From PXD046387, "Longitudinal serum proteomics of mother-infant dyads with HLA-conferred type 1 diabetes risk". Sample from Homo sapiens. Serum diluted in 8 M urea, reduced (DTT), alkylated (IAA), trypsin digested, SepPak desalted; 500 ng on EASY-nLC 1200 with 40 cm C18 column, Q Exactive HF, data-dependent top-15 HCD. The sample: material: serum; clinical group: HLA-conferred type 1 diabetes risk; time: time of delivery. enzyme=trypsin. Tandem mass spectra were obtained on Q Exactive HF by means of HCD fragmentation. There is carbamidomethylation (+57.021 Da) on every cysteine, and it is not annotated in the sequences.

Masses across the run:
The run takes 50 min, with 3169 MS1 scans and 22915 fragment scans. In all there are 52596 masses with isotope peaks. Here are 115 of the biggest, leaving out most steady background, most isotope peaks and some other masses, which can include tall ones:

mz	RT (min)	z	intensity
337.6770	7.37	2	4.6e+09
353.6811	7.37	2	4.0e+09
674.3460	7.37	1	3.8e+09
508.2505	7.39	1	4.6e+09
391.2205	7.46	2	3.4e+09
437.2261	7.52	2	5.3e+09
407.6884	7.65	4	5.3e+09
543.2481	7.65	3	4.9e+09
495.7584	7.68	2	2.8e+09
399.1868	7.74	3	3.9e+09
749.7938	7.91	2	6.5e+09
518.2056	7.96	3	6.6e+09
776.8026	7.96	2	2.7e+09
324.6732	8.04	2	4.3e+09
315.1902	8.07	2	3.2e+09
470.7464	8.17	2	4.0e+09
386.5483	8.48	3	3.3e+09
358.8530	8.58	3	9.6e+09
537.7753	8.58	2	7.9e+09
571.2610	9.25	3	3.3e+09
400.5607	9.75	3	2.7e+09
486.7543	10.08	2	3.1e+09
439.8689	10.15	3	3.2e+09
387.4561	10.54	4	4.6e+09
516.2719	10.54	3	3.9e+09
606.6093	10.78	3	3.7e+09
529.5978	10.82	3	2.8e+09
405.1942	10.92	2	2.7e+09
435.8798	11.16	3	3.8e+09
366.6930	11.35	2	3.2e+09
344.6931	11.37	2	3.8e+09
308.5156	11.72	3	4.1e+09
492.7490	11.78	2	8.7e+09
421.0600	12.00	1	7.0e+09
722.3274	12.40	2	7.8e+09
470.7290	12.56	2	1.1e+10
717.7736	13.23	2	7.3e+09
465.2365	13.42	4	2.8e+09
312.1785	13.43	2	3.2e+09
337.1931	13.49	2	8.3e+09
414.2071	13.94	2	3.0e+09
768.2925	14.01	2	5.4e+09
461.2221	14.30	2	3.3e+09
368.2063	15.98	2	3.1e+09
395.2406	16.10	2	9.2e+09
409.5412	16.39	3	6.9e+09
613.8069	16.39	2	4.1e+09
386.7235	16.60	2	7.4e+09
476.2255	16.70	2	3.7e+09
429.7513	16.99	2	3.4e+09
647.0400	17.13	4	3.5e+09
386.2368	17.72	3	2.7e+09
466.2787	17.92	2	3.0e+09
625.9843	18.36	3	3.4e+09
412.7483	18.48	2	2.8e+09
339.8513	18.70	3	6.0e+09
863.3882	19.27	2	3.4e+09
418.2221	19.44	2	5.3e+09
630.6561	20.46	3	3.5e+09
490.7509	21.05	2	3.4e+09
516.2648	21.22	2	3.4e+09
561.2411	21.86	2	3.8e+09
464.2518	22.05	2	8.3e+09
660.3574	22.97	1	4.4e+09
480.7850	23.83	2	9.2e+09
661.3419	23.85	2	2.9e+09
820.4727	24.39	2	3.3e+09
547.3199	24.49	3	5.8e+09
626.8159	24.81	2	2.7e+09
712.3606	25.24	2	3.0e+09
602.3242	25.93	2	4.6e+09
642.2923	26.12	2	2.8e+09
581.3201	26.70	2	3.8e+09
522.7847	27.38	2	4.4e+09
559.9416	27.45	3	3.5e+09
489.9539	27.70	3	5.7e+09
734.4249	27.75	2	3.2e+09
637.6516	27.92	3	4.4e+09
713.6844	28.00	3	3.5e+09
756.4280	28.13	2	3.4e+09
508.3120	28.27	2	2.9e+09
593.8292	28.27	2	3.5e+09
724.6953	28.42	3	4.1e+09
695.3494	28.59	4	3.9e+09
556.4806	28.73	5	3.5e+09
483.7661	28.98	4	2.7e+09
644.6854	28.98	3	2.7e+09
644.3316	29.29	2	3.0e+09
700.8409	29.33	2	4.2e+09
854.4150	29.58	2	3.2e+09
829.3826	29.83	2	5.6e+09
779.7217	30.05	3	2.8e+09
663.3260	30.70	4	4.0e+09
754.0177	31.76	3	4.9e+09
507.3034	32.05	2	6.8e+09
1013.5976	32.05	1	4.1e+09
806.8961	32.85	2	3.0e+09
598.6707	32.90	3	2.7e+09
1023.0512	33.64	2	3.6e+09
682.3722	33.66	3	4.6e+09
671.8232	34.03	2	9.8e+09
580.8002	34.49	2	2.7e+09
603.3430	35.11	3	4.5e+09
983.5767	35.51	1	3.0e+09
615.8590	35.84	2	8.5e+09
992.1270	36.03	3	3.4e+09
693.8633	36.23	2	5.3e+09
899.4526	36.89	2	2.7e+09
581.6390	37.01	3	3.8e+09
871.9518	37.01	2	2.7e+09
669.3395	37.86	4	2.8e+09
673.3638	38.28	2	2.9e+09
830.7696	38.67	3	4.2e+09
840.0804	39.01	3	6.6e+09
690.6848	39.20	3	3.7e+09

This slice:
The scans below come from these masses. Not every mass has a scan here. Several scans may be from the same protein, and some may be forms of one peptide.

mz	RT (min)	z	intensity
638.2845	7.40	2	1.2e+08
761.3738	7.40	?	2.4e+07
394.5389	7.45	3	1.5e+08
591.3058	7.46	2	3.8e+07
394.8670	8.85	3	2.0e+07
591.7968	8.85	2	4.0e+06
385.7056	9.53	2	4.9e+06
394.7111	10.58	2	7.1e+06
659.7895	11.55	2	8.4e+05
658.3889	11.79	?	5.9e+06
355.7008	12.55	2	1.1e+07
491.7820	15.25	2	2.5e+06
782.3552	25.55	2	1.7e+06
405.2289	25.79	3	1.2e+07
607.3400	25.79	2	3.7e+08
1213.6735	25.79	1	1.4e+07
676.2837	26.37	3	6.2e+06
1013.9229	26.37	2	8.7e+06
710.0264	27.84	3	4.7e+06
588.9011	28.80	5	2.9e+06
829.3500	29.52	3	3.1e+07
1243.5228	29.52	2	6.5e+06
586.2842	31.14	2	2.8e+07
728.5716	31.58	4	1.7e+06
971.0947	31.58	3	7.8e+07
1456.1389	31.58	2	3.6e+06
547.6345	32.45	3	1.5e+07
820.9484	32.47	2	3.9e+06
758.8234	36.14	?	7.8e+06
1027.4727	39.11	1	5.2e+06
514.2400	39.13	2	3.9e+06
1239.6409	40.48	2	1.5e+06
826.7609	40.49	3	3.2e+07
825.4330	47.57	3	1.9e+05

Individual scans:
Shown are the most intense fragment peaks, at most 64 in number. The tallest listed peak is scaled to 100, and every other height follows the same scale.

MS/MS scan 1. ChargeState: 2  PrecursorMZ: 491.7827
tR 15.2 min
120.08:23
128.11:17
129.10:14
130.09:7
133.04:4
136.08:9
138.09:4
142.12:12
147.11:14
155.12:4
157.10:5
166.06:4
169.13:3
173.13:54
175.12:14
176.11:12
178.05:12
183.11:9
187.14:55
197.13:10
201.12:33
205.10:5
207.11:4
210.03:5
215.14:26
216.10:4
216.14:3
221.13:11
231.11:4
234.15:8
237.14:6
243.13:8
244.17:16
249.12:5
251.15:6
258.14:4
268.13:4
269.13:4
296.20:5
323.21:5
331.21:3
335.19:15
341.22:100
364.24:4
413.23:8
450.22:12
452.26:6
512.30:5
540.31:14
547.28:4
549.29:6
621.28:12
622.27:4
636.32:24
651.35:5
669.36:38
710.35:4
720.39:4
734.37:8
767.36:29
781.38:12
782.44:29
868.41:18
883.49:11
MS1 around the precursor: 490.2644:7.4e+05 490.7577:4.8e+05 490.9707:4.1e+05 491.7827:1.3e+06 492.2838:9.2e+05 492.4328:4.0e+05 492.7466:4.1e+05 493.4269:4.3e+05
Matches:
1. VTIEAQPPK (prob. 0.99)
From: Pregnancy-specific beta-1-glycoprotein 9 (PSG9, Q00887) (or a close relative)
Assignments: y3 = 341.22, TI-28 internal = 187.14, a2 = 173.13, y6 = 669.36, b2 = 201.12, y7 = 782.44, TI internal = 215.14, y2 = 244.17, y1-18 = 129.10, y5 = 540.31, y1 = 147.11, y8 = 883.49, TI-18 internal = 197.13, b2-18 = 183.11, IE internal = 243.13, y1-17 = 130.09, b3-18 = 296.20, y3-18 = 323.21, y6-18 = 651.35

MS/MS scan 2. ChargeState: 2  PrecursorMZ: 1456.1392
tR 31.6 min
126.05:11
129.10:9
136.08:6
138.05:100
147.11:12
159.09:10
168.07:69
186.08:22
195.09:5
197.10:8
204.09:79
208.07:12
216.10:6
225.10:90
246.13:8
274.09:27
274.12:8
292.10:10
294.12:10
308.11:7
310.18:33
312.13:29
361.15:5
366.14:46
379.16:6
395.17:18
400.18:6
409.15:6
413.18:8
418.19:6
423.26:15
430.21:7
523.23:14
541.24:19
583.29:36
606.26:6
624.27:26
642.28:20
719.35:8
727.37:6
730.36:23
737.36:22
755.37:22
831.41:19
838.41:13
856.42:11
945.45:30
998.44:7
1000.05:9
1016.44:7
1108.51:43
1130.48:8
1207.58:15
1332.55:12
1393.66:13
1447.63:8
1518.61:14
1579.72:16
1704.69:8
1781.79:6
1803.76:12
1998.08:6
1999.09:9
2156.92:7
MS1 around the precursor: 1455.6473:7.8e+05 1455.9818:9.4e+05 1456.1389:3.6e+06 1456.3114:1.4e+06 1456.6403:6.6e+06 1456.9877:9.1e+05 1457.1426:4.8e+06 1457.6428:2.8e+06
Matches:
1. SHSTQTLTCNSDGEWVYNTFCIYK (prob. 0.99)
From: C4b-binding protein alpha chain (C4BPA, P04003)
Assignments: b2 = 225.10, y8 = 1108.51, y4 = 583.29, y2 = 310.18, y7 = 945.45, b3 = 312.13, b6-18 = 624.27, y5 = 730.36, b7-18 = 737.36, b7 = 755.37, b6 = 642.28, b5 = 541.24, y6 = 831.41, b4-18 = 395.17, y12 = 1579.72, y9 = 1207.58, y3 = 423.26, b14 = 1518.61, b5-18 = 523.23, y10 = 1393.66, b8-18 = 838.41, b16 = 1803.76, y1 = 147.11, b12 = 1332.55, b8 = 856.42, b3-18 = 294.12, W immonium = 159.09, y1-18 = 129.10, CI internal = 274.12, CI-28 internal = 246.13, b4 = 413.18, b10 = 1130.48, a2 = 197.10, prec-17^2 = 1447.63, b15 = 1704.69, FC internal = 308.11, y17 = 2156.92, b9-18 = 998.44, b9 = 1016.44, Y immonium = 136.08, NT internal = 216.10, a7 = 727.37, TFC internal = 409.15, YNT internal = 379.16, y14 = 1781.79, STQT internal = 418.19, YNT-18 internal = 361.15

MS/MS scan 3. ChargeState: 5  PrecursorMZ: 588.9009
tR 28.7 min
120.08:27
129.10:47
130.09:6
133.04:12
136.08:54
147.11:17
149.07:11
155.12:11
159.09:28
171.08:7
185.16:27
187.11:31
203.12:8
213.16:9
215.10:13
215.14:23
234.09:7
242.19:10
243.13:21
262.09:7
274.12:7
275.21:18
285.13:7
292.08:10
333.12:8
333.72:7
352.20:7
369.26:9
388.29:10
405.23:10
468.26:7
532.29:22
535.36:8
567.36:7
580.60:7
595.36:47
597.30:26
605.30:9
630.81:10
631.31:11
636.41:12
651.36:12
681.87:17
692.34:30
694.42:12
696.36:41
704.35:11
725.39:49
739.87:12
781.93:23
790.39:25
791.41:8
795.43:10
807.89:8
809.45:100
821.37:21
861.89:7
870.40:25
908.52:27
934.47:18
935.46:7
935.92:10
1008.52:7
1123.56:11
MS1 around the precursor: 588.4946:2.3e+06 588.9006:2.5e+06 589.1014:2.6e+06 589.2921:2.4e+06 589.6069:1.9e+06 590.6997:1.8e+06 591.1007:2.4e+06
Matches:
1. SSQSLVHSDGNTYLSWLQQRPGQPPR picked at isotope +2 (prob. 0.60)
From: Probable non-functional immunoglobulin kappa variable 2D-24 (IGKV2D-24, A0A075B6R9) (or a close relative), if the peptide is right
Assignments: Y immonium = 136.08, y12^2 = 725.39, W immonium = 159.09, y13^2 = 781.93, y9^2 = 532.29, y11^2 = 681.87, y6 = 651.36, y8^2 = 468.26, y3-17 = 352.20

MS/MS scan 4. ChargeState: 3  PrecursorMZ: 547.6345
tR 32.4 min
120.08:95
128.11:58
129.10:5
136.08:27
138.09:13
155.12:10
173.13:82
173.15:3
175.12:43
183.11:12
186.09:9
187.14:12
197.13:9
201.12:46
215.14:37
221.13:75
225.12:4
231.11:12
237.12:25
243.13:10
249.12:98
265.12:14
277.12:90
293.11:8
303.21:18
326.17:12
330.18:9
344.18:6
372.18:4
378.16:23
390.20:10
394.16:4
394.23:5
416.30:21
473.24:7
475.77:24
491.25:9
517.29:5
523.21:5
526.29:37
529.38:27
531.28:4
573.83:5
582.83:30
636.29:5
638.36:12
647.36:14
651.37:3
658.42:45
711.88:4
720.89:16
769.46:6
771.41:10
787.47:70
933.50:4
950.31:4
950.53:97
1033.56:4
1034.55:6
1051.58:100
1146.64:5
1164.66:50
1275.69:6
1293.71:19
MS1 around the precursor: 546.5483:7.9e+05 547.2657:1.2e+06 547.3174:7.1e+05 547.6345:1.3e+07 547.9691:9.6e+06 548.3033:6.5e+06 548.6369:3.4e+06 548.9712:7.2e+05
Matches:
1. VTFELTYEELLKR (prob. 0.99)
From: Inter-alpha-trypsin inhibitor heavy chain H3 (ITIH3, Q06033)
Assignments: y8 = 1051.58, TF internal = 249.12, y7 = 950.53, F immonium = 120.08, FE internal = 277.12, a2 = 173.13, TF-28 internal = 221.13, y6 = 787.47, y9 = 1164.66, b2 = 201.12, y5 = 658.42, y1 = 175.12, LT internal = 215.14, y8^2 = 526.29, y9^2 = 582.83, y4 = 529.38, Y immonium = 136.08, TY-28 internal = 237.12, y7^2 = 475.77, TFE internal = 378.16, y3 = 416.30, y10 = 1293.71, y2 = 303.21, y11^2 = 720.89, y10^2 = 647.36, TY internal = 265.12, LT-28 internal = 187.14, b2-18 = 183.11, ELT-18 internal = 326.17, TF-18 internal = 231.11, y10-18^2 = 638.36, EL internal = 243.13, FEL internal = 390.20, y12^2 = 771.41, b3-18 = 330.18, TFEL internal = 491.25, LT-18 internal = 197.13, YE internal = 293.11, y10-18 = 1275.69, y8-17 = 1034.55, y6-18 = 769.46, ELT internal = 344.18, y8-18^2 = 517.29, y6^2 = 394.23, y9-18^2 = 573.83, TYEE internal = 523.21, y8-18 = 1033.56, y11-18^2 = 711.88, EL-18 internal = 225.12, EEL internal = 372.18, TYE internal = 394.16, y7-17 = 933.50

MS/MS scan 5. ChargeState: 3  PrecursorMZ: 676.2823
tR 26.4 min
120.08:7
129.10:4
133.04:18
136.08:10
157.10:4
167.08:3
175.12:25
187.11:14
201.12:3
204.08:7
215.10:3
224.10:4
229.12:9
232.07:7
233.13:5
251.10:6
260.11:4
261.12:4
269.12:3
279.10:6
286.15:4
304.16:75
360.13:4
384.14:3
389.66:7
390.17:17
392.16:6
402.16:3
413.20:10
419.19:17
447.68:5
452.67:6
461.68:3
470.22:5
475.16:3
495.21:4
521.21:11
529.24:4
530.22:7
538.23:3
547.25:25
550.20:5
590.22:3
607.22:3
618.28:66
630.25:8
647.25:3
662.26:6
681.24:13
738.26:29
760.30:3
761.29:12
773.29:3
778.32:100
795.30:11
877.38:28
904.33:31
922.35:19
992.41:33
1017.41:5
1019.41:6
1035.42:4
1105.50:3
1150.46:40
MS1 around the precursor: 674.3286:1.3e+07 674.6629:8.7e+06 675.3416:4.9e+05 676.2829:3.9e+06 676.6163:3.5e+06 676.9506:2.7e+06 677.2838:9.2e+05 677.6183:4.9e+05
Matches:
1. MPYECGPSLDVCAQDER (prob. 0.98)
From: Complement component C7 (C7, P10643)
Assignments: y6 = 778.32, y2 = 304.16, y5 = 618.28, b10 = 1150.46, y8 = 992.41, b8-18 = 904.33, b6 = 738.26, y7 = 877.38, y4 = 547.25, y1 = 175.12, b8 = 922.35, C(cam) immonium = 133.04, PYE internal = 390.17, y3 = 419.19, DV-28 internal = 187.11, b5 = 681.24, y6-17 = 761.29, b4 = 521.21, PSLD internal = 413.20, Y immonium = 136.08, LD internal = 229.12, y4-17 = 530.22, CA-28 internal = 204.08, CA internal = 232.07, y6^2 = 389.66, b3 = 392.16, PY-28 internal = 233.13, PYEC internal = 550.20, b9-18 = 1017.41, VC internal = 260.11, y2-18 = 286.15, y4-18 = 529.24, PY internal = 261.12, CAQ internal = 360.13, y9 = 1105.50, PYECG internal = 607.22, CAQD internal = 475.16, DV internal = 215.10, y6-18 = 760.30, SL internal = 201.12

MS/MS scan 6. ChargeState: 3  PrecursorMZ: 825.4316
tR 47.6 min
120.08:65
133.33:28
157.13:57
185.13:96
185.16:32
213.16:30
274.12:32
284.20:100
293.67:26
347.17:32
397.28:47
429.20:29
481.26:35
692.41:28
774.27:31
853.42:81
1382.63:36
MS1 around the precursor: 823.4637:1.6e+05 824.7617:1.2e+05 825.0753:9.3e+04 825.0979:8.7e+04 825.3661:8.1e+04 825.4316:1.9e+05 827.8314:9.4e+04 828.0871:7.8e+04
Matches: not identified

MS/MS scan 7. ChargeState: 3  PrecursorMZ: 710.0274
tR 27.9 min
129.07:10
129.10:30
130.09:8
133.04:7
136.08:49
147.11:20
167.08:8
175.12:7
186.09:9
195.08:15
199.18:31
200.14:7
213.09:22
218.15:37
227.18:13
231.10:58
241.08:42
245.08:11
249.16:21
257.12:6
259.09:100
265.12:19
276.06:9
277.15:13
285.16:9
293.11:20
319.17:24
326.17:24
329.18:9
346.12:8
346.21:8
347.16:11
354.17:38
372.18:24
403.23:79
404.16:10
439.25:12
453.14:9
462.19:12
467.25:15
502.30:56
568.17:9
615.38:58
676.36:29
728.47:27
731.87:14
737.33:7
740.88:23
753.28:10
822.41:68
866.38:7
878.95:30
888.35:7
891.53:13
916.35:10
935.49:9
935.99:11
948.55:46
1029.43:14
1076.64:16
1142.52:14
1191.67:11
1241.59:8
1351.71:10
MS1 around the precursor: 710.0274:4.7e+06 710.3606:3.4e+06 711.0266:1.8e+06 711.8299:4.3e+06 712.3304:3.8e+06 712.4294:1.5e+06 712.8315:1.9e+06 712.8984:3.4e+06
Matches:
1. EEIIYECDKGYILVGQAK (prob. 0.99)
From: C4b-binding protein alpha chain (C4BPA, P04003)
Assignments: b2 = 259.09, y4 = 403.23, y14^2 = 822.41, y6 = 615.38, a2 = 231.10, y5 = 502.30, Y immonium = 136.08, y9 = 948.55, b2-18 = 241.08, b3-18 = 354.17, y2 = 218.15, II-28 internal = 199.18, y15^2 = 878.95, y1-18 = 129.10, y12^2 = 676.36, y7 = 728.47, b3 = 372.18, y13^2 = 740.88, IY-28 internal = 249.16, YE internal = 293.11, y1 = 147.11, YE-28 internal = 265.12, y10 = 1076.64, b4-18 = 467.25, y13-18^2 = 731.87, II internal = 227.18, IY internal = 277.15, y8 = 891.53, y16^2 M+1 = 935.99, y11 = 1191.67, y12 = 1351.71, CDK internal = 404.16, YECD internal = 568.17, YEC internal = 453.14, CD internal = 276.06, y16^2 = 935.49, GQ internal = 186.09, VGQ internal = 285.16, y3-17 = 329.18, y1-17 = 130.09, y3 = 346.21, y2-18 = 200.14, C(cam) immonium = 133.04, GQA internal = 257.12

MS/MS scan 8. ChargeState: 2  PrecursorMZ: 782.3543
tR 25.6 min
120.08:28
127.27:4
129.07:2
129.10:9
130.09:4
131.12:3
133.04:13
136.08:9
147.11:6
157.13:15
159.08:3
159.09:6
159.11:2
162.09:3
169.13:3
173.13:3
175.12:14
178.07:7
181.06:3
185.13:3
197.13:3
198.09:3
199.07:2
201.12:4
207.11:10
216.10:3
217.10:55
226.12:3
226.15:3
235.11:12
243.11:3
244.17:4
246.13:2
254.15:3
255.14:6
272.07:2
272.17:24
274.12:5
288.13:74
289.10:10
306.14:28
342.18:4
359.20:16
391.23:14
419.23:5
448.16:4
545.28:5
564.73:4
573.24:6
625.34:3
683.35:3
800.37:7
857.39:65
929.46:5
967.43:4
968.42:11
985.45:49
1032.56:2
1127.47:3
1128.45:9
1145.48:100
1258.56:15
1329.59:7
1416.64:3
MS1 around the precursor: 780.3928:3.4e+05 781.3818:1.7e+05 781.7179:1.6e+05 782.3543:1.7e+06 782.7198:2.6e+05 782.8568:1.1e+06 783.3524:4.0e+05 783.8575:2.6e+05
Matches:
1. FSAICQGD(-18.01)GTWSPR (prob. 0.55)
2. FSAICQGDGT(-18.01)WSPR (prob. 0.35)
From: C4b-binding protein alpha chain (C4BPA, P04003)
Assignments under the best match: y10 = 1145.48, b3-18 = 288.13, y8 = 857.39, b2-18 = 217.10, y9 = 985.45, F immonium = 120.08, b3 = 306.14, y2 = 272.17, y3 = 359.20, AI-28 internal = 157.13, y11 = 1258.56, a4 = 391.23, y1 = 175.12, C(cam) immonium = 133.04, b2 = 235.11, y9-17 = 968.42, a2 = 207.11, CQ internal = 289.10, y10-17 = 1128.45, y7 = 800.37, y12 = 1329.59, y2-17 = 255.14, W immonium = 159.09, y10^2 = 573.24, y4 = 545.28, IC internal = 274.12, b4 = 419.23, y9-18 = 967.43, y10-17^2 = 564.73, y3-17 = 342.18, SA internal = 159.08, AI internal = 185.13, y13 = 1416.64, y10-18 = 1127.47, IC-28 internal = 246.13

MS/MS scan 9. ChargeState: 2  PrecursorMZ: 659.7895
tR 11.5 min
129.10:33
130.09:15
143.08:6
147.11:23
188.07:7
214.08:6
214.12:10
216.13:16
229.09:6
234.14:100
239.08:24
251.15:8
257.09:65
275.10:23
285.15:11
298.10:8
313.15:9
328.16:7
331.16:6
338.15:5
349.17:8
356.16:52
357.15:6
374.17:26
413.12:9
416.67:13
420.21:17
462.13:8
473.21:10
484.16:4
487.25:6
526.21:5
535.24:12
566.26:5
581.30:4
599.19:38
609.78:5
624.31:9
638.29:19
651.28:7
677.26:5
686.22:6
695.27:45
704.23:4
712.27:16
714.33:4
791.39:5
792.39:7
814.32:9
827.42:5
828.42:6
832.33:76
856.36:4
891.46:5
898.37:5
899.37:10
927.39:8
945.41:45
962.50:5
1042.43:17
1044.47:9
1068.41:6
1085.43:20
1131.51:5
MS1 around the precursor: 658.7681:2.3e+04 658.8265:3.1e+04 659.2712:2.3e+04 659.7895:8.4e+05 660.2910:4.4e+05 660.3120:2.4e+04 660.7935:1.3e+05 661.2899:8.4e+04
Matches:
1. (+43.01)-GSSVIHCDADSK (prob. 0.90)
From: C4b-binding protein alpha chain (C4BPA, P04003)
Assignments: y2 = 234.14, y7 = 832.33, b3-18 = 257.09, b4-18 = 356.16, y8 = 945.41, y6 = 695.27, y1-18 = 129.10, b4 = 374.17, y1 = 147.11, b3 = 275.10, b10 = 1085.43, y4 = 420.21, y2-18 = 216.13, y1-17 = 130.09, y7^2 = 416.67, y5 = 535.24, y8^2 = 473.21, b8 = 899.37, b6 = 624.31, y7-18 = 814.32, HCD internal = 413.12, y9 = 1044.47, IH internal = 251.15, y3 = 349.17, y8-18 = 927.39, HC internal = 298.10, CDAD internal = 462.13, prec-17^2 = 651.28, b2 = 188.07, b5 = 487.25, y3-18 = 331.16, y11^2 = 609.78, IHCD internal = 526.21, y10 = 1131.51, y6-18 = 677.26, y10^2 = 566.26, HCDA internal = 484.16

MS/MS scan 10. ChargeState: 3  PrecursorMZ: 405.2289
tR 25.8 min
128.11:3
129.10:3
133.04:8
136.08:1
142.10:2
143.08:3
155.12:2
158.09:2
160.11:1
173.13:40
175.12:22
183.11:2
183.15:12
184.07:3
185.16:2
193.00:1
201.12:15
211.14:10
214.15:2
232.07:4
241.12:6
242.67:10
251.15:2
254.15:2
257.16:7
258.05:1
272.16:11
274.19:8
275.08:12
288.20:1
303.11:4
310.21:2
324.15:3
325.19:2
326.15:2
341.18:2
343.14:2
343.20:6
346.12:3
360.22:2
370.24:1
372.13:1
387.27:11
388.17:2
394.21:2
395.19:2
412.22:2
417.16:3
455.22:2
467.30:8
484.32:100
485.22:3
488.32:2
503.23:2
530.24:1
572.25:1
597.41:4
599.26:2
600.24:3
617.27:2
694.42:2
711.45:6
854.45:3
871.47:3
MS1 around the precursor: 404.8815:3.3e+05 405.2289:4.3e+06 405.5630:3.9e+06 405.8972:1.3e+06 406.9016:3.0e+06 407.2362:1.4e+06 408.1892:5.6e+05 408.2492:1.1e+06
Matches:
1. TVAACNLPIVR (prob. 0.99)
From: Protein AMBP (AMBP, P02760)
Assignments: y4 = 484.32, a2 = 173.13, y1 = 175.12, b2 = 201.12, LP-28 internal = 183.15, CN internal = 275.08, y3 = 387.27, b3 = 272.16, LP internal = 211.14, y4^2 = 242.67, y2 = 274.19, y4-17 = 467.30, C(cam) immonium = 133.04, y2-17 = 257.16, b4 = 343.20, y6 = 711.45, AAC internal = 303.11, y5 = 597.41, AC internal = 232.07, b6-17 = 600.24, AA internal = 143.08, y7 = 871.47, ACN internal = 346.12, y7-17 = 854.45, AACN internal = 417.16, b5-18 = 485.22, b6-18 = 599.26, PIV internal = 310.21, y6-17 = 694.42, b2-18 = 183.11, b3-18 = 254.15, y1-17 = 158.09, b6 = 617.27, CNL internal = 388.17, b5 = 503.23, b4-18 = 325.19, y3-17 = 370.24

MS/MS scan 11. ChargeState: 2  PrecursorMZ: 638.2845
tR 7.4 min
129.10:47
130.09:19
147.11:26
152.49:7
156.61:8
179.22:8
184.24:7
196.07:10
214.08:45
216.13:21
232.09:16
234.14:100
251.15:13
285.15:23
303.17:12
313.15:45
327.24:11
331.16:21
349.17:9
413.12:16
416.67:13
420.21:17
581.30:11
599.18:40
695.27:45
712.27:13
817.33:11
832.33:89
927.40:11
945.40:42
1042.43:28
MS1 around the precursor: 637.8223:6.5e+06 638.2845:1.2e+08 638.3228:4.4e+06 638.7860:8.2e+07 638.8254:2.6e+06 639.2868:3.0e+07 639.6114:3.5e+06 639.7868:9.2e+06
Against scan 9, this peptide measures about 43.01 Da lighter. Shared peaks include that scan's y1, y2, y3, y4, y6, y7, y7^2 and y8. Moved by the same mass: that scan's b3 to 232.09, b4 to 331.16, b6 to 581.30, b10 to 1042.43.
Matches:
1. GSSVIHCDADSK (prob. 0.99)
From: C4b-binding protein alpha chain (C4BPA, P04003)
Assignments: y2 = 234.14, y7 = 832.33, y1-18 = 129.10, b4-18 = 313.15, y6 = 695.27, b3-18 = 214.08, y8 = 945.40, b10 = 1042.43, y1 = 147.11, b4 = 331.16, y2-18 = 216.13, y1-17 = 130.09, y4 = 420.21, b3 = 232.09, HCD internal = 413.12, y7^2 = 416.67, IH internal = 251.15, a4 = 303.17, b9 = 927.40, b6 = 581.30, y3 = 349.17

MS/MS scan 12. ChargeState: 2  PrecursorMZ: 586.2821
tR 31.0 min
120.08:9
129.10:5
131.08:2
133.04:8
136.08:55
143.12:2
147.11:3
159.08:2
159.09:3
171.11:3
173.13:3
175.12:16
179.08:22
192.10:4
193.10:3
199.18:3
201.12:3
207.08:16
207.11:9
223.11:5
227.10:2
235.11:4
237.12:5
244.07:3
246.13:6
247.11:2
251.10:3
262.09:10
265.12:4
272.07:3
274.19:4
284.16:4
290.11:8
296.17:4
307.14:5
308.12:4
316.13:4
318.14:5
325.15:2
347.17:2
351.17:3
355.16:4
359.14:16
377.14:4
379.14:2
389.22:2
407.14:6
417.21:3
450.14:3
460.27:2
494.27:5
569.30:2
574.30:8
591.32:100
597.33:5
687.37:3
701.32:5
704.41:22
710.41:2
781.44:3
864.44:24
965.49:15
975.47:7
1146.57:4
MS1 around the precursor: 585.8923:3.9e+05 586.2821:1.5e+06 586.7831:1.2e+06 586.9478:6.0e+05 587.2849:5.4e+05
Matches:
1. (+43.01)-YTCLPGYVR (prob. 0.85)
From: C4b-binding protein alpha chain (C4BPA, P04003)
Assignments: y5 = 591.32, Y immonium = 136.08, y7 = 864.44, y6 = 704.41, a1 = 179.08, b1 = 207.08, y1 = 175.12, y8 = 965.49, TC internal = 262.09, C(cam) immonium = 133.04, y5-17 = 574.30, b2-18 = 290.11, y4 = 494.27, PGY internal = 318.14, y5^2 = 296.17, b2 = 308.12, y2 = 274.19, b3-18 = 450.14, PGYV internal = 417.21, TC-18 internal = 244.07

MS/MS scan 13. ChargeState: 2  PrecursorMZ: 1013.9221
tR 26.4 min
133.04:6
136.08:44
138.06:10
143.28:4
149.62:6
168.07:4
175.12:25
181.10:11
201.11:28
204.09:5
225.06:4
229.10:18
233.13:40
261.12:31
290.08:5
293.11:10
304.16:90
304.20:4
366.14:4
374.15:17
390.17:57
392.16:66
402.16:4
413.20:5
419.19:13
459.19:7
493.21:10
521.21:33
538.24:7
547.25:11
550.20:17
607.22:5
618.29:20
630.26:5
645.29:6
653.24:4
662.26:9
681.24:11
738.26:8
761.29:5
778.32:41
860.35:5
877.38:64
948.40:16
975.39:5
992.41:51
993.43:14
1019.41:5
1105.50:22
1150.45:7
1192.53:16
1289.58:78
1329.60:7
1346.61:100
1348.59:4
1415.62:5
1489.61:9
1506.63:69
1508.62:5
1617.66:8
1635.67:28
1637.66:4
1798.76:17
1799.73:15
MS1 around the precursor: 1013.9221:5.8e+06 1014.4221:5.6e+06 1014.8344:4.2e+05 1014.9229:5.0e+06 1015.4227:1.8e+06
The same neutral mass as scan 5, at another charge and at about the same time. Shared peaks include scan 5's y2, y3, y4, y5, y6, y7, y8 and y9.
Matches:
1. MPYECGPSLDVCAQDER (prob. 0.99)
From: Complement component C7 (C7, P10643)
Assignments: y12 = 1346.61, y2 = 304.16, y11 = 1289.58, y13 = 1506.63, b3 = 392.16, y7 = 877.38, PYE internal = 390.17, y8 = 992.41, Y immonium = 136.08, y6 = 778.32, PY-28 internal = 233.13, b4 = 521.21, PY internal = 261.12, a2 = 201.11, y14 = 1635.67, y1 = 175.12, y9 = 1105.50, y5 = 618.29, b2 = 229.10, PYEC internal = 550.20, b3-18 = 374.15, y10 = 1192.53, y16^2 = 948.40, y3 = 419.19, y4 = 547.25, b5 = 681.24, YE internal = 293.11, a4 = 493.21, y13-17 = 1489.61, b6 = 738.26, y14-18 = 1617.66, b10 = 1150.45, C(cam) immonium = 133.04, y11^2 = 645.29, y6-17 = 761.29, y8-17 = 975.39, PSLD internal = 413.20, EC internal = 290.08, y7-17 = 860.35, PYECG internal = 607.22, y3-17 = 402.16, a5 = 653.24

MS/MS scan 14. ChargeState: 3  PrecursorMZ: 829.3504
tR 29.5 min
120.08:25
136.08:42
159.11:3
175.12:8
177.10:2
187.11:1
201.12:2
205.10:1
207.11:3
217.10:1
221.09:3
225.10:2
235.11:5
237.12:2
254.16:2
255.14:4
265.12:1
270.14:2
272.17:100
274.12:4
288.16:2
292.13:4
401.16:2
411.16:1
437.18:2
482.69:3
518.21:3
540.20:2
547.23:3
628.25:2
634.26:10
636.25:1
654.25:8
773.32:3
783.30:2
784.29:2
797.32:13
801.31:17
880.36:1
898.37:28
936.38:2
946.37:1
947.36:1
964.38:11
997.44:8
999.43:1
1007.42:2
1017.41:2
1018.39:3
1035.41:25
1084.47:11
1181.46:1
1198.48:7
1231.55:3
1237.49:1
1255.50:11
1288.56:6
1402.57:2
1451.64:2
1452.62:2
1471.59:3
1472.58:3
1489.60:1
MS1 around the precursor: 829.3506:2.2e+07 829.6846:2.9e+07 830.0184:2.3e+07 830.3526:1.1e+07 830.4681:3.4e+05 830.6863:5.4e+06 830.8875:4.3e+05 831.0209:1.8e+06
Matches:
1. HSGEENFYAYGFSVTYSCDPR (prob. 0.99)
From: C4b-binding protein alpha chain (C4BPA, P04003)
Assignments: y2 = 272.17, Y immonium = 136.08, y7 = 898.37, b9 = 1035.41, F immonium = 120.08, b7 = 801.31, y6 = 797.32, b8 = 964.38, y9 = 1084.47, b11 = 1255.50, y5 = 634.26, y8 = 997.44, b6 = 654.25, y1 = 175.12, b10 = 1198.48, y11 = 1288.56, YA internal = 235.11, AYG internal = 292.13, y4^2 = 274.12, y2-17 = 255.14, b9^2 = 518.21, b13-17 = 1472.58, b8^2 = 482.69, SV-28 internal = 159.11, b13-18 = 1471.59, a7 = 773.32, YA-28 internal = 207.11, y10 = 1231.55, b9-17 = 1018.39, y4 = 547.23, YG internal = 221.09, TY-28 internal = 237.12, b9-18 = 1017.41, a9 = 1007.42, b7^2 = 401.16, b12 = 1402.57, GF-28 internal = 177.10, b7-18 = 783.30, a8 = 936.38, SVT-18 internal = 270.14, b5 = 540.20, y2-18 = 254.16, b7-17 = 784.29, b11^2 = 628.25, VT internal = 201.12, b2 = 225.10, SVT internal = 288.16, b13 = 1489.60, SV internal = 187.11, GF internal = 205.10, b8-18 = 946.37, b4 = 411.16, b10-17 = 1181.46, b11-18 = 1237.49, y7-18 = 880.36, TY internal = 265.12

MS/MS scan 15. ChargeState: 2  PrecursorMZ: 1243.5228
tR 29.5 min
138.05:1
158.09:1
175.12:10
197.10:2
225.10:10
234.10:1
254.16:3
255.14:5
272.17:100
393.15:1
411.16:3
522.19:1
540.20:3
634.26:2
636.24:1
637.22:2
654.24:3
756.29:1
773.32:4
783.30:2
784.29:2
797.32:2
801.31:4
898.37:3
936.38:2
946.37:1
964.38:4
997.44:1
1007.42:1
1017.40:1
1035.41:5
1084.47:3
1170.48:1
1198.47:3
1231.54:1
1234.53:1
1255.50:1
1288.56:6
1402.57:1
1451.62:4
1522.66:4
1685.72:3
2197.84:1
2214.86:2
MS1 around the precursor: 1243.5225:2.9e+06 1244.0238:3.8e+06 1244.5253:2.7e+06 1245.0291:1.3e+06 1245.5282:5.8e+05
Same neutral mass as scan 14, at another charge and at about the same time. Shared peaks include scan 14's y2, y5, y6, y7, y8, y9, y10 and y11.
Matches:
1. HSGEENFYAYGFSVTYSCDPR (prob. 0.99)
From: C4b-binding protein alpha chain (C4BPA, P04003)
Assignments: y2 = 272.17, y1 = 175.12, b2 = 225.10, y11 = 1288.56, b9 = 1035.41, y2-17 = 255.14, b7 = 801.31, y13 = 1522.66, b8 = 964.38, y12 = 1451.62, a7 = 773.32, b10 = 1198.47, b6 = 654.24, b4 = 411.16, y7 = 898.37, b5 = 540.20, y14 = 1685.72, y9 = 1084.47, y2-18 = 254.16, b19 = 2214.86, a8 = 936.38, b7-17 = 784.29, y5 = 634.26, b7-18 = 783.30, b6-17 = 637.22, y6 = 797.32, a2 = 197.10, b8-18 = 946.37, b9-18 = 1017.40, b12 = 1402.57, y10 = 1231.54, y1-17 = 158.09, b6-18 = 636.24, a10 = 1170.48, b11 = 1255.50, b5-18 = 522.19, a9 = 1007.42, b19-17 = 2197.84, y8 = 997.44, b4-18 = 393.15

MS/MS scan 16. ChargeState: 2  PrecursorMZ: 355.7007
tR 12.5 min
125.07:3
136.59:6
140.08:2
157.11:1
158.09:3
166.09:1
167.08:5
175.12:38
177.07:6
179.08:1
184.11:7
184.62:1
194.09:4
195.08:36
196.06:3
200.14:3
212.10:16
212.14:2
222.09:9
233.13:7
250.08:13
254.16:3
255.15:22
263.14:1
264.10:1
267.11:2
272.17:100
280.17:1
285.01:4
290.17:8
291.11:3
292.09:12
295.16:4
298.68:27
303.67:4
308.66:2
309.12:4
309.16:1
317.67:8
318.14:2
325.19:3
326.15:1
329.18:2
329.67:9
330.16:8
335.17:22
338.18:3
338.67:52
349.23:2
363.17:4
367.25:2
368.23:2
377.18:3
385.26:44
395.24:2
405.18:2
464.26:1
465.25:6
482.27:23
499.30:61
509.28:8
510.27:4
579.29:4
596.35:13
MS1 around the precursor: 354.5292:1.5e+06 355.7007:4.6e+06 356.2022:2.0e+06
Matches:
1. GPGNIPR (prob. 0.60)
2. GGPNIPR (prob. 0.30)
From: Break repair meiotic recombinase recruitment factor 1 (BRME1, Q0VDD7), if the peptide is right
Assignments under the best match: y2 = 272.17, y4 = 499.30, y3 = 385.26, y1 = 175.12, y4-17 = 482.27, y2-17 = 255.15, b3 = 212.10, a3 = 184.11, b4-17 = 309.12, b3-18 = 194.09, y2-18 = 254.16, y1-17 = 158.09, NIP internal = 325.19, y3-17 = 368.23, y3-18 = 367.25, b4 = 326.15, y1-18 = 157.11

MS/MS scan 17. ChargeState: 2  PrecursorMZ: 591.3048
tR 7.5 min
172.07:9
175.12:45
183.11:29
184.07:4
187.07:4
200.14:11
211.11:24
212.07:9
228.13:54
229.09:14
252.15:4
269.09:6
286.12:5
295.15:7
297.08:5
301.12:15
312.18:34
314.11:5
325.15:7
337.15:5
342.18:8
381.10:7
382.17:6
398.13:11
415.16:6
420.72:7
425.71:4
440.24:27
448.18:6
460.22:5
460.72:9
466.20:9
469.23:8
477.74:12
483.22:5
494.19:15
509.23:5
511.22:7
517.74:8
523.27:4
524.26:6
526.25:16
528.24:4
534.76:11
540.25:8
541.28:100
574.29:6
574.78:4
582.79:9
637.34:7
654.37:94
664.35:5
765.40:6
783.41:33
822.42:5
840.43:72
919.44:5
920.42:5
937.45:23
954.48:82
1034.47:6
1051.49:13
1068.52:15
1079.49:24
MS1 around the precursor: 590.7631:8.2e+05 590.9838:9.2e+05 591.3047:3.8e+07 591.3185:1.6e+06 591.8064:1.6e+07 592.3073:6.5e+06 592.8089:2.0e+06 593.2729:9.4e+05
Matches:
1. LNNGEITQHR (prob. 0.99)
From: C4b-binding protein alpha chain (C4BPA, P04003)
Assignments: y4 = 541.28, y5 = 654.37, y8 = 954.48, y7 = 840.43, b2 = 228.13, y1 = 175.12, y2 = 312.18, y6 = 783.41, y3 = 440.24, b2-17 = 211.11, y8-17 = 937.45, y9-17^2 = 526.25, NGE internal = 301.12, y9 = 1068.52, NN internal = 229.09, y9-17 = 1051.49, y8^2 = 477.74, a2 = 200.14, y9^2 = 534.76, NG internal = 172.07, prec-17^2 = 582.79, y8-17^2 = 469.23, b3 = 342.18, b3-17 = 325.15, y7^2 = 420.72, y2-17 = 295.15, b5-17 = 511.22, y5-17 = 637.34, y4-17 = 524.26, NNGE internal = 415.16, b4-17 = 382.17, y6-18 = 765.40, y7-18 = 822.42, NNG internal = 286.12, GE internal = 187.07, b5 = 528.24, y4-18 = 523.27

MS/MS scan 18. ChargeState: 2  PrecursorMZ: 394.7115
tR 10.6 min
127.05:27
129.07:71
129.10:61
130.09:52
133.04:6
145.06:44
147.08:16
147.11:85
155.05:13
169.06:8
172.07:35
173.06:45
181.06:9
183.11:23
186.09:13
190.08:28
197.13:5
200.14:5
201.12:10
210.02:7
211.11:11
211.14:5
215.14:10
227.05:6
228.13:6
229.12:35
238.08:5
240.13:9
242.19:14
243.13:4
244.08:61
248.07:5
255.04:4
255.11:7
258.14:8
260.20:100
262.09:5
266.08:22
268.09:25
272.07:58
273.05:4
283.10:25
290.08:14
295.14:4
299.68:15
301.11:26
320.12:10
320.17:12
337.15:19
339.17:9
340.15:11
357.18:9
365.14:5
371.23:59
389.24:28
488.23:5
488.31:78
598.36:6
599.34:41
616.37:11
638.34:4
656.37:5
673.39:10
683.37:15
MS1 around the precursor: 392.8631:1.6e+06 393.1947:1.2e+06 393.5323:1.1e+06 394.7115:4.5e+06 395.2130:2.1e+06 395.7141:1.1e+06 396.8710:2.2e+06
Matches:
1. DGQLVEK (prob. 0.95)
From: Multiple inositol polyphosphate phosphatase 1 (MINPP1, Q9UNW1)
Assignments: y1 = 147.11, y4 = 488.31, y1-18 = 129.10, y1-17 = 130.09, b2 = 173.06, a2 = 145.06, y5-17 = 599.34, b3 = 301.11, b3-18 = 283.10, y5-18^2 = 299.68, b2-18 = 155.05, y5 = 616.37, y6 = 673.39, y2-18 = 258.14, y5-18 = 598.36, y6-17 = 656.37

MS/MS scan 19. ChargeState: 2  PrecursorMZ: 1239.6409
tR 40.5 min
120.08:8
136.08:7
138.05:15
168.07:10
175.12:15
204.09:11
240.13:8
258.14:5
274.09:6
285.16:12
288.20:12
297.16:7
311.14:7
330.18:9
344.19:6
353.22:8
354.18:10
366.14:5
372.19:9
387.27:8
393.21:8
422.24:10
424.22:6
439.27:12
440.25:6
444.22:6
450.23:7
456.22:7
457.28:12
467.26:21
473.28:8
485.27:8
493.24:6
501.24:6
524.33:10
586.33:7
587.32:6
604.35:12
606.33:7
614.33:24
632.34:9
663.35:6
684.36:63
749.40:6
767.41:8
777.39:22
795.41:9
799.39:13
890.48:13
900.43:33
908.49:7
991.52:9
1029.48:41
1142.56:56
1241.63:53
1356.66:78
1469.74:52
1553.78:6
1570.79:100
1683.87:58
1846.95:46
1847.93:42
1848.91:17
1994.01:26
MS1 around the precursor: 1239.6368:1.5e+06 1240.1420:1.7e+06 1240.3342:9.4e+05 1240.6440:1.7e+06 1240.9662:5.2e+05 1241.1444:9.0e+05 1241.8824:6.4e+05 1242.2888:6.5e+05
Matches:
1. GGLGSLFYLTLDVLETDCHVLR (prob. 0.99)
From: Fetuin-B (FETUB, Q9UGM5)
Assignments: y13 = 1570.79, y11 = 1356.66, y5 = 684.36, y14 = 1683.87, y9 = 1142.56, y10 = 1241.63, y12 = 1469.74, y15 = 1846.95, y8 = 1029.48, y7 = 900.43, y16 = 1994.01, b7-18 = 614.33, b8-18 = 777.39, b6-18 = 467.26, y1 = 175.12, y6 = 799.39, b9-18 = 890.48, a6 = 457.28, y2 = 288.20, b4 = 285.16, a7 = 604.35, b5-18 = 354.18, y4 = 524.33, b8 = 795.41, b5 = 372.19, b7 = 632.34, b10-18 = 991.52, y3 = 387.27, F immonium = 120.08, b6 = 485.27, LGS-18 internal = 240.13, a8 = 767.41, Y immonium = 136.08, b9 = 908.49, FY internal = 311.14, a5 = 344.19, LGS internal = 258.14

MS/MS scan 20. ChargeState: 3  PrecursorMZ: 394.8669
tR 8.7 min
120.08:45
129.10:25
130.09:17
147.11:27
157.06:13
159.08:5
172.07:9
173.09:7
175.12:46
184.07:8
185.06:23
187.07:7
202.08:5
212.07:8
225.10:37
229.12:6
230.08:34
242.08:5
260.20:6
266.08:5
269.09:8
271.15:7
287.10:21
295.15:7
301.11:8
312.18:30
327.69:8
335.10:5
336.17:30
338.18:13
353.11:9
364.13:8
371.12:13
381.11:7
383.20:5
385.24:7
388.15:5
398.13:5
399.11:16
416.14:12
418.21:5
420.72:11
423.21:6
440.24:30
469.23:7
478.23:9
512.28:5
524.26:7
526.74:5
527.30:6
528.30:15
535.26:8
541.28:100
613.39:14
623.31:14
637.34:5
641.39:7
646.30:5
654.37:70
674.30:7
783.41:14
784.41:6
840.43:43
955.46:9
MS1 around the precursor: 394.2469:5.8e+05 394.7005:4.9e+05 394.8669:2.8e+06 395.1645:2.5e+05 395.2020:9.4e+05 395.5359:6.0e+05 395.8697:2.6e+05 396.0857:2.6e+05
Against scan 17, this peptide measures about 0.98 Da heavier. Shared peaks include that scan's y1, y2, y3, y4, y5, y6, y7 and y7^2. Moved by the same mass, divided by the ion's charge: that scan's y8 to 955.46, y8^2 to 478.23, y9^2 to 535.26.
Matches:
1. LNN(+0.98)GEITQHR (prob. 0.95)
From: C4b-binding protein alpha chain (C4BPA, P04003)
Assignments: y4 = 541.28, y5 = 654.37, y1 = 175.12, y7 = 840.43, NN(+0.98) internal = 230.08, y3 = 440.24, y2 = 312.18, NN(+0.98)G internal = 287.10, y6 = 783.41, NN(+0.98)GE internal = 416.14, y7^2 = 420.72, y8^2 = 478.23, y8 = 955.46, y9^2 = 535.26, y5^2 = 327.69, GE internal = 187.07, y4-17 = 524.26, y8-18^2 = 469.23, y2-17 = 295.15, y4^2 = 271.15, y3-17 = 423.21, y9-17^2 = 526.74, y5-17 = 637.34, y6-18^2 = 383.20, NN(+0.98)-28 internal = 202.08, GE-28 internal = 159.08

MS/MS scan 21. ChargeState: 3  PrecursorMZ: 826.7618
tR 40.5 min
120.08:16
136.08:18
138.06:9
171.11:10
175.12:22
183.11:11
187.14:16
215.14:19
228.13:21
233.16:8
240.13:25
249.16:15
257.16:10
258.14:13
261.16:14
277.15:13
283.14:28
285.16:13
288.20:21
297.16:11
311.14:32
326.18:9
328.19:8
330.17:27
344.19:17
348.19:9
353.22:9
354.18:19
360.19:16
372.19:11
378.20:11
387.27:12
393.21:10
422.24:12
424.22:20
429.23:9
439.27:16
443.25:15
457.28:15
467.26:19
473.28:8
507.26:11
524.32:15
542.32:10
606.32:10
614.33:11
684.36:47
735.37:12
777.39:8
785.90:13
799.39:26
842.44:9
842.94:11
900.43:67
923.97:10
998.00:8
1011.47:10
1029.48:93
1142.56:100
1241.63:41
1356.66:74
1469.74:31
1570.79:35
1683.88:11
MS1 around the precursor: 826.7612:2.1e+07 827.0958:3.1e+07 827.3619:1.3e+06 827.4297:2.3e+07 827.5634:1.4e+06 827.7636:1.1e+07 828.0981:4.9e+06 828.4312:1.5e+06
Same neutral mass as scan 19, in a different charge state and at about the same time. The peaks in common include scan 19's y7, y8, y9, y10, y11, y12, y13 and y14.
Matches:
1. GGLGSLFYLTLDVLETDCHVLR (prob. 0.99)
From: Fetuin-B (FETUB, Q9UGM5)
Assignments: y9 = 1142.56, y8 = 1029.48, y11 = 1356.66, y7 = 900.43, y5 = 684.36, y10 = 1241.63, y13 = 1570.79, FY internal = 311.14, y12 = 1469.74, FY-28 internal = 283.14, TLD internal = 330.17, y6 = 799.39, LGS-18 internal = 240.13, y1 = 175.12, y2 = 288.20, b3 = 228.13, LFY internal = 424.22, b6-18 = 467.26, b5-18 = 354.18, LT internal = 215.14, Y immonium = 136.08, a5 = 344.19, F immonium = 120.08, YLT-18 internal = 360.19, LT-28 internal = 187.14, YL-28 internal = 249.16, LTLD internal = 443.25, LF internal = 261.16, b4 = 285.16, LGS internal = 258.14, YL internal = 277.15, y13^2 = 785.90, y3 = 387.27, y12^2 = 735.37, b5 = 372.19, y14 = 1683.88, b7-18 = 614.33, y14^2 M+1 = 842.94, YLT internal = 378.20, a4 = 257.16, y8-18 = 1011.47, GL internal = 171.11, y15^2 = 923.97, SLF internal = 348.19, y14^2 = 842.44, TLDV internal = 429.23, LF-28 internal = 233.16, b8-18 = 777.39, LDV internal = 328.19

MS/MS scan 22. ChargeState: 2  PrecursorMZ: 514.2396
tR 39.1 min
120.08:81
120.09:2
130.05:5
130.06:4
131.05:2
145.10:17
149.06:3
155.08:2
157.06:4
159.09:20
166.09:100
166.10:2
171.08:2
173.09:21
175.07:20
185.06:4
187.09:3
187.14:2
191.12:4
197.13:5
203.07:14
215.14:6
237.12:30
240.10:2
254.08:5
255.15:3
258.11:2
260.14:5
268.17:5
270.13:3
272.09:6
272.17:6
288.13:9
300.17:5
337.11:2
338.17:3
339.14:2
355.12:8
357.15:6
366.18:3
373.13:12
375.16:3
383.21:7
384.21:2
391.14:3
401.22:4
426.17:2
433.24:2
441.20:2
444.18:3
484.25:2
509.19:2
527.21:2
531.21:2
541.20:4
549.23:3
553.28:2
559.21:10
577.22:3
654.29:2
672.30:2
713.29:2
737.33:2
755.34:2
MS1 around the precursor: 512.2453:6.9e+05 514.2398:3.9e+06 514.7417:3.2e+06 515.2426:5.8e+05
Matches:
1. DSSTWLTAF (prob. 0.99)
From: Complement C4-A (C4A, P0C0L4)
Assignments: y1 = 166.09, F immonium = 120.08, y2 = 237.12, TA internal = 173.09, W immonium = 159.09, a2 = 175.07, TA-28 internal = 145.10, b2 = 203.07, b4-18 = 373.13, b5-18 = 559.21, TW internal = 288.13, TWL-18 internal = 383.21, WL-28 internal = 272.17, b3-18 = 272.09, STW-18 internal = 357.15, LT internal = 215.14, TW-28 internal = 260.14, LT-18 internal = 197.13, WL internal = 300.17, b2-18 = 185.06, TWL internal = 401.22, a5 = 549.23, b4 = 391.14, y3 = 338.17, STW internal = 375.16, b5 = 577.22, y4-18 = 433.24, LT-28 internal = 187.14, TA-18 internal = 155.08, b6-18 = 672.30

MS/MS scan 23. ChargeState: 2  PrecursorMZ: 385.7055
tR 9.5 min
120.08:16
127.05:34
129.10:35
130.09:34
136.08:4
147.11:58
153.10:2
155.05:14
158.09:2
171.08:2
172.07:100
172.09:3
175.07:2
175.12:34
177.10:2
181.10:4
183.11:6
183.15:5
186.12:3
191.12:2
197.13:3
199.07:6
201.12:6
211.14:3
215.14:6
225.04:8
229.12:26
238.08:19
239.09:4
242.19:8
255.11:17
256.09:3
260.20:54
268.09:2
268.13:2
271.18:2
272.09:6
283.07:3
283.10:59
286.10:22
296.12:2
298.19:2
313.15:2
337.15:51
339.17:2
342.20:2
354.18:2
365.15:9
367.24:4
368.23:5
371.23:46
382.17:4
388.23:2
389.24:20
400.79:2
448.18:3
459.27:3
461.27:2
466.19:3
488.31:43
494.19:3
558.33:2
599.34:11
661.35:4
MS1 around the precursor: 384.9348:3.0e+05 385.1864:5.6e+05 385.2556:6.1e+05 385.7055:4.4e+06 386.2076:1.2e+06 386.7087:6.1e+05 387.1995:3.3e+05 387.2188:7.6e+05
Matches:
1. NGQ(-17.03)VEIK (prob. 0.40)
2. N(-17.03)GQVEIK (prob. 0.35)
From: C4b-binding protein alpha chain (C4BPA, P04003), if the peptide is right
Assignments under the best match: b2 = 172.07, b3 = 283.10, y1 = 147.11, y2 = 260.20, y3-18 = 371.23, y4 = 488.31, y1-18 = 129.10, y1-17 = 130.09, VE internal = 229.12, y3 = 389.24, a3 = 255.11, b2-17 = 155.05, y5 = 599.34, b4-17 = 365.15, y2-18 = 242.19, VE-28 internal = 201.12, b4 = 382.17, b5-17 = 494.19, a4 = 354.18, GQ(-17.03)V internal = 268.13, VEI internal = 342.20

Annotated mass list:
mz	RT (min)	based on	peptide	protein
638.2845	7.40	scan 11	GSSVIHCDADSK	C4BPA
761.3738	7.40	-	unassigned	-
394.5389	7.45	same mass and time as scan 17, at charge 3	LNNGEITQHR	C4BPA
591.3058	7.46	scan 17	LNNGEITQHR	C4BPA
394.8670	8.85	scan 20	LNN(+0.98)GEITQHR	C4BPA
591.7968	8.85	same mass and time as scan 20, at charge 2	LNN(+0.98)GEITQHR	C4BPA
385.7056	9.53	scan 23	NGQ(-17.03)VEIK (only a guess)	C4BPA, if the peptide is right
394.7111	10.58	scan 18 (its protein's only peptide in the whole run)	DGQLVEK	MINPP1 (rests on one peptide)
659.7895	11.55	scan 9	(+43.01)-GSSVIHCDADSK	C4BPA
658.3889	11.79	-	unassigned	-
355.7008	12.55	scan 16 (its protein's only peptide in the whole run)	GPGNIPR (uncertain)	BRME1, if the peptide is right (rests on one peptide)
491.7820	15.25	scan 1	VTIEAQPPK	PSG9 (or a close relative)
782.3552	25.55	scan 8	FSAICQGD(-18.01)GTWSPR (site uncertain)	C4BPA
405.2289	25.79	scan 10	TVAACNLPIVR	AMBP
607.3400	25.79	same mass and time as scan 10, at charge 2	TVAACNLPIVR	AMBP
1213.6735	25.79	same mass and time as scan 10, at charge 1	TVAACNLPIVR	AMBP
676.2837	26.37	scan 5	MPYECGPSLDVCAQDER	C7
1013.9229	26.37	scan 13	MPYECGPSLDVCAQDER	C7
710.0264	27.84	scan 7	EEIIYECDKGYILVGQAK	C4BPA
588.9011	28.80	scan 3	SSQSLVHSDGNTYLSWLQQRPGQPPR picked at isotope +2 (uncertain)	IGKV2D-24 (or a close relative), if the peptide is right
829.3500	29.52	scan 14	HSGEENFYAYGFSVTYSCDPR	C4BPA
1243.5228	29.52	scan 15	HSGEENFYAYGFSVTYSCDPR	C4BPA
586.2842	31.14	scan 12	(+43.01)-YTCLPGYVR	C4BPA
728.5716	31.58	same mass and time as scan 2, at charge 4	SHSTQTLTCNSDGEWVYNTFCIYK	C4BPA
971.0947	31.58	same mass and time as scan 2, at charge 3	SHSTQTLTCNSDGEWVYNTFCIYK	C4BPA
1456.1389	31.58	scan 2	SHSTQTLTCNSDGEWVYNTFCIYK	C4BPA
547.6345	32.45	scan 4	VTFELTYEELLKR	ITIH3
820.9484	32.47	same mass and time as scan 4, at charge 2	VTFELTYEELLKR	ITIH3
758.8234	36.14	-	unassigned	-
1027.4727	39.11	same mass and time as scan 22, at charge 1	DSSTWLTAF	C4A
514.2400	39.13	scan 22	DSSTWLTAF	C4A
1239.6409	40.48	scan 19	GGLGSLFYLTLDVLETDCHVLR	FETUB
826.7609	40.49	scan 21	GGLGSLFYLTLDVLETDCHVLR	FETUB
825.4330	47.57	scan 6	unassigned	-

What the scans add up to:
- Scans 2, 7, 8, 9, 11, 12, 14, 15, 17 and 20: 7 peptides of C4b-binding protein alpha chain (C4BPA, P04003). These scans cover residues 79-111, 186-206, 275-286, 370-379, 405-418 and 448-465 of its 597 residues. Scan 23 may belong here too.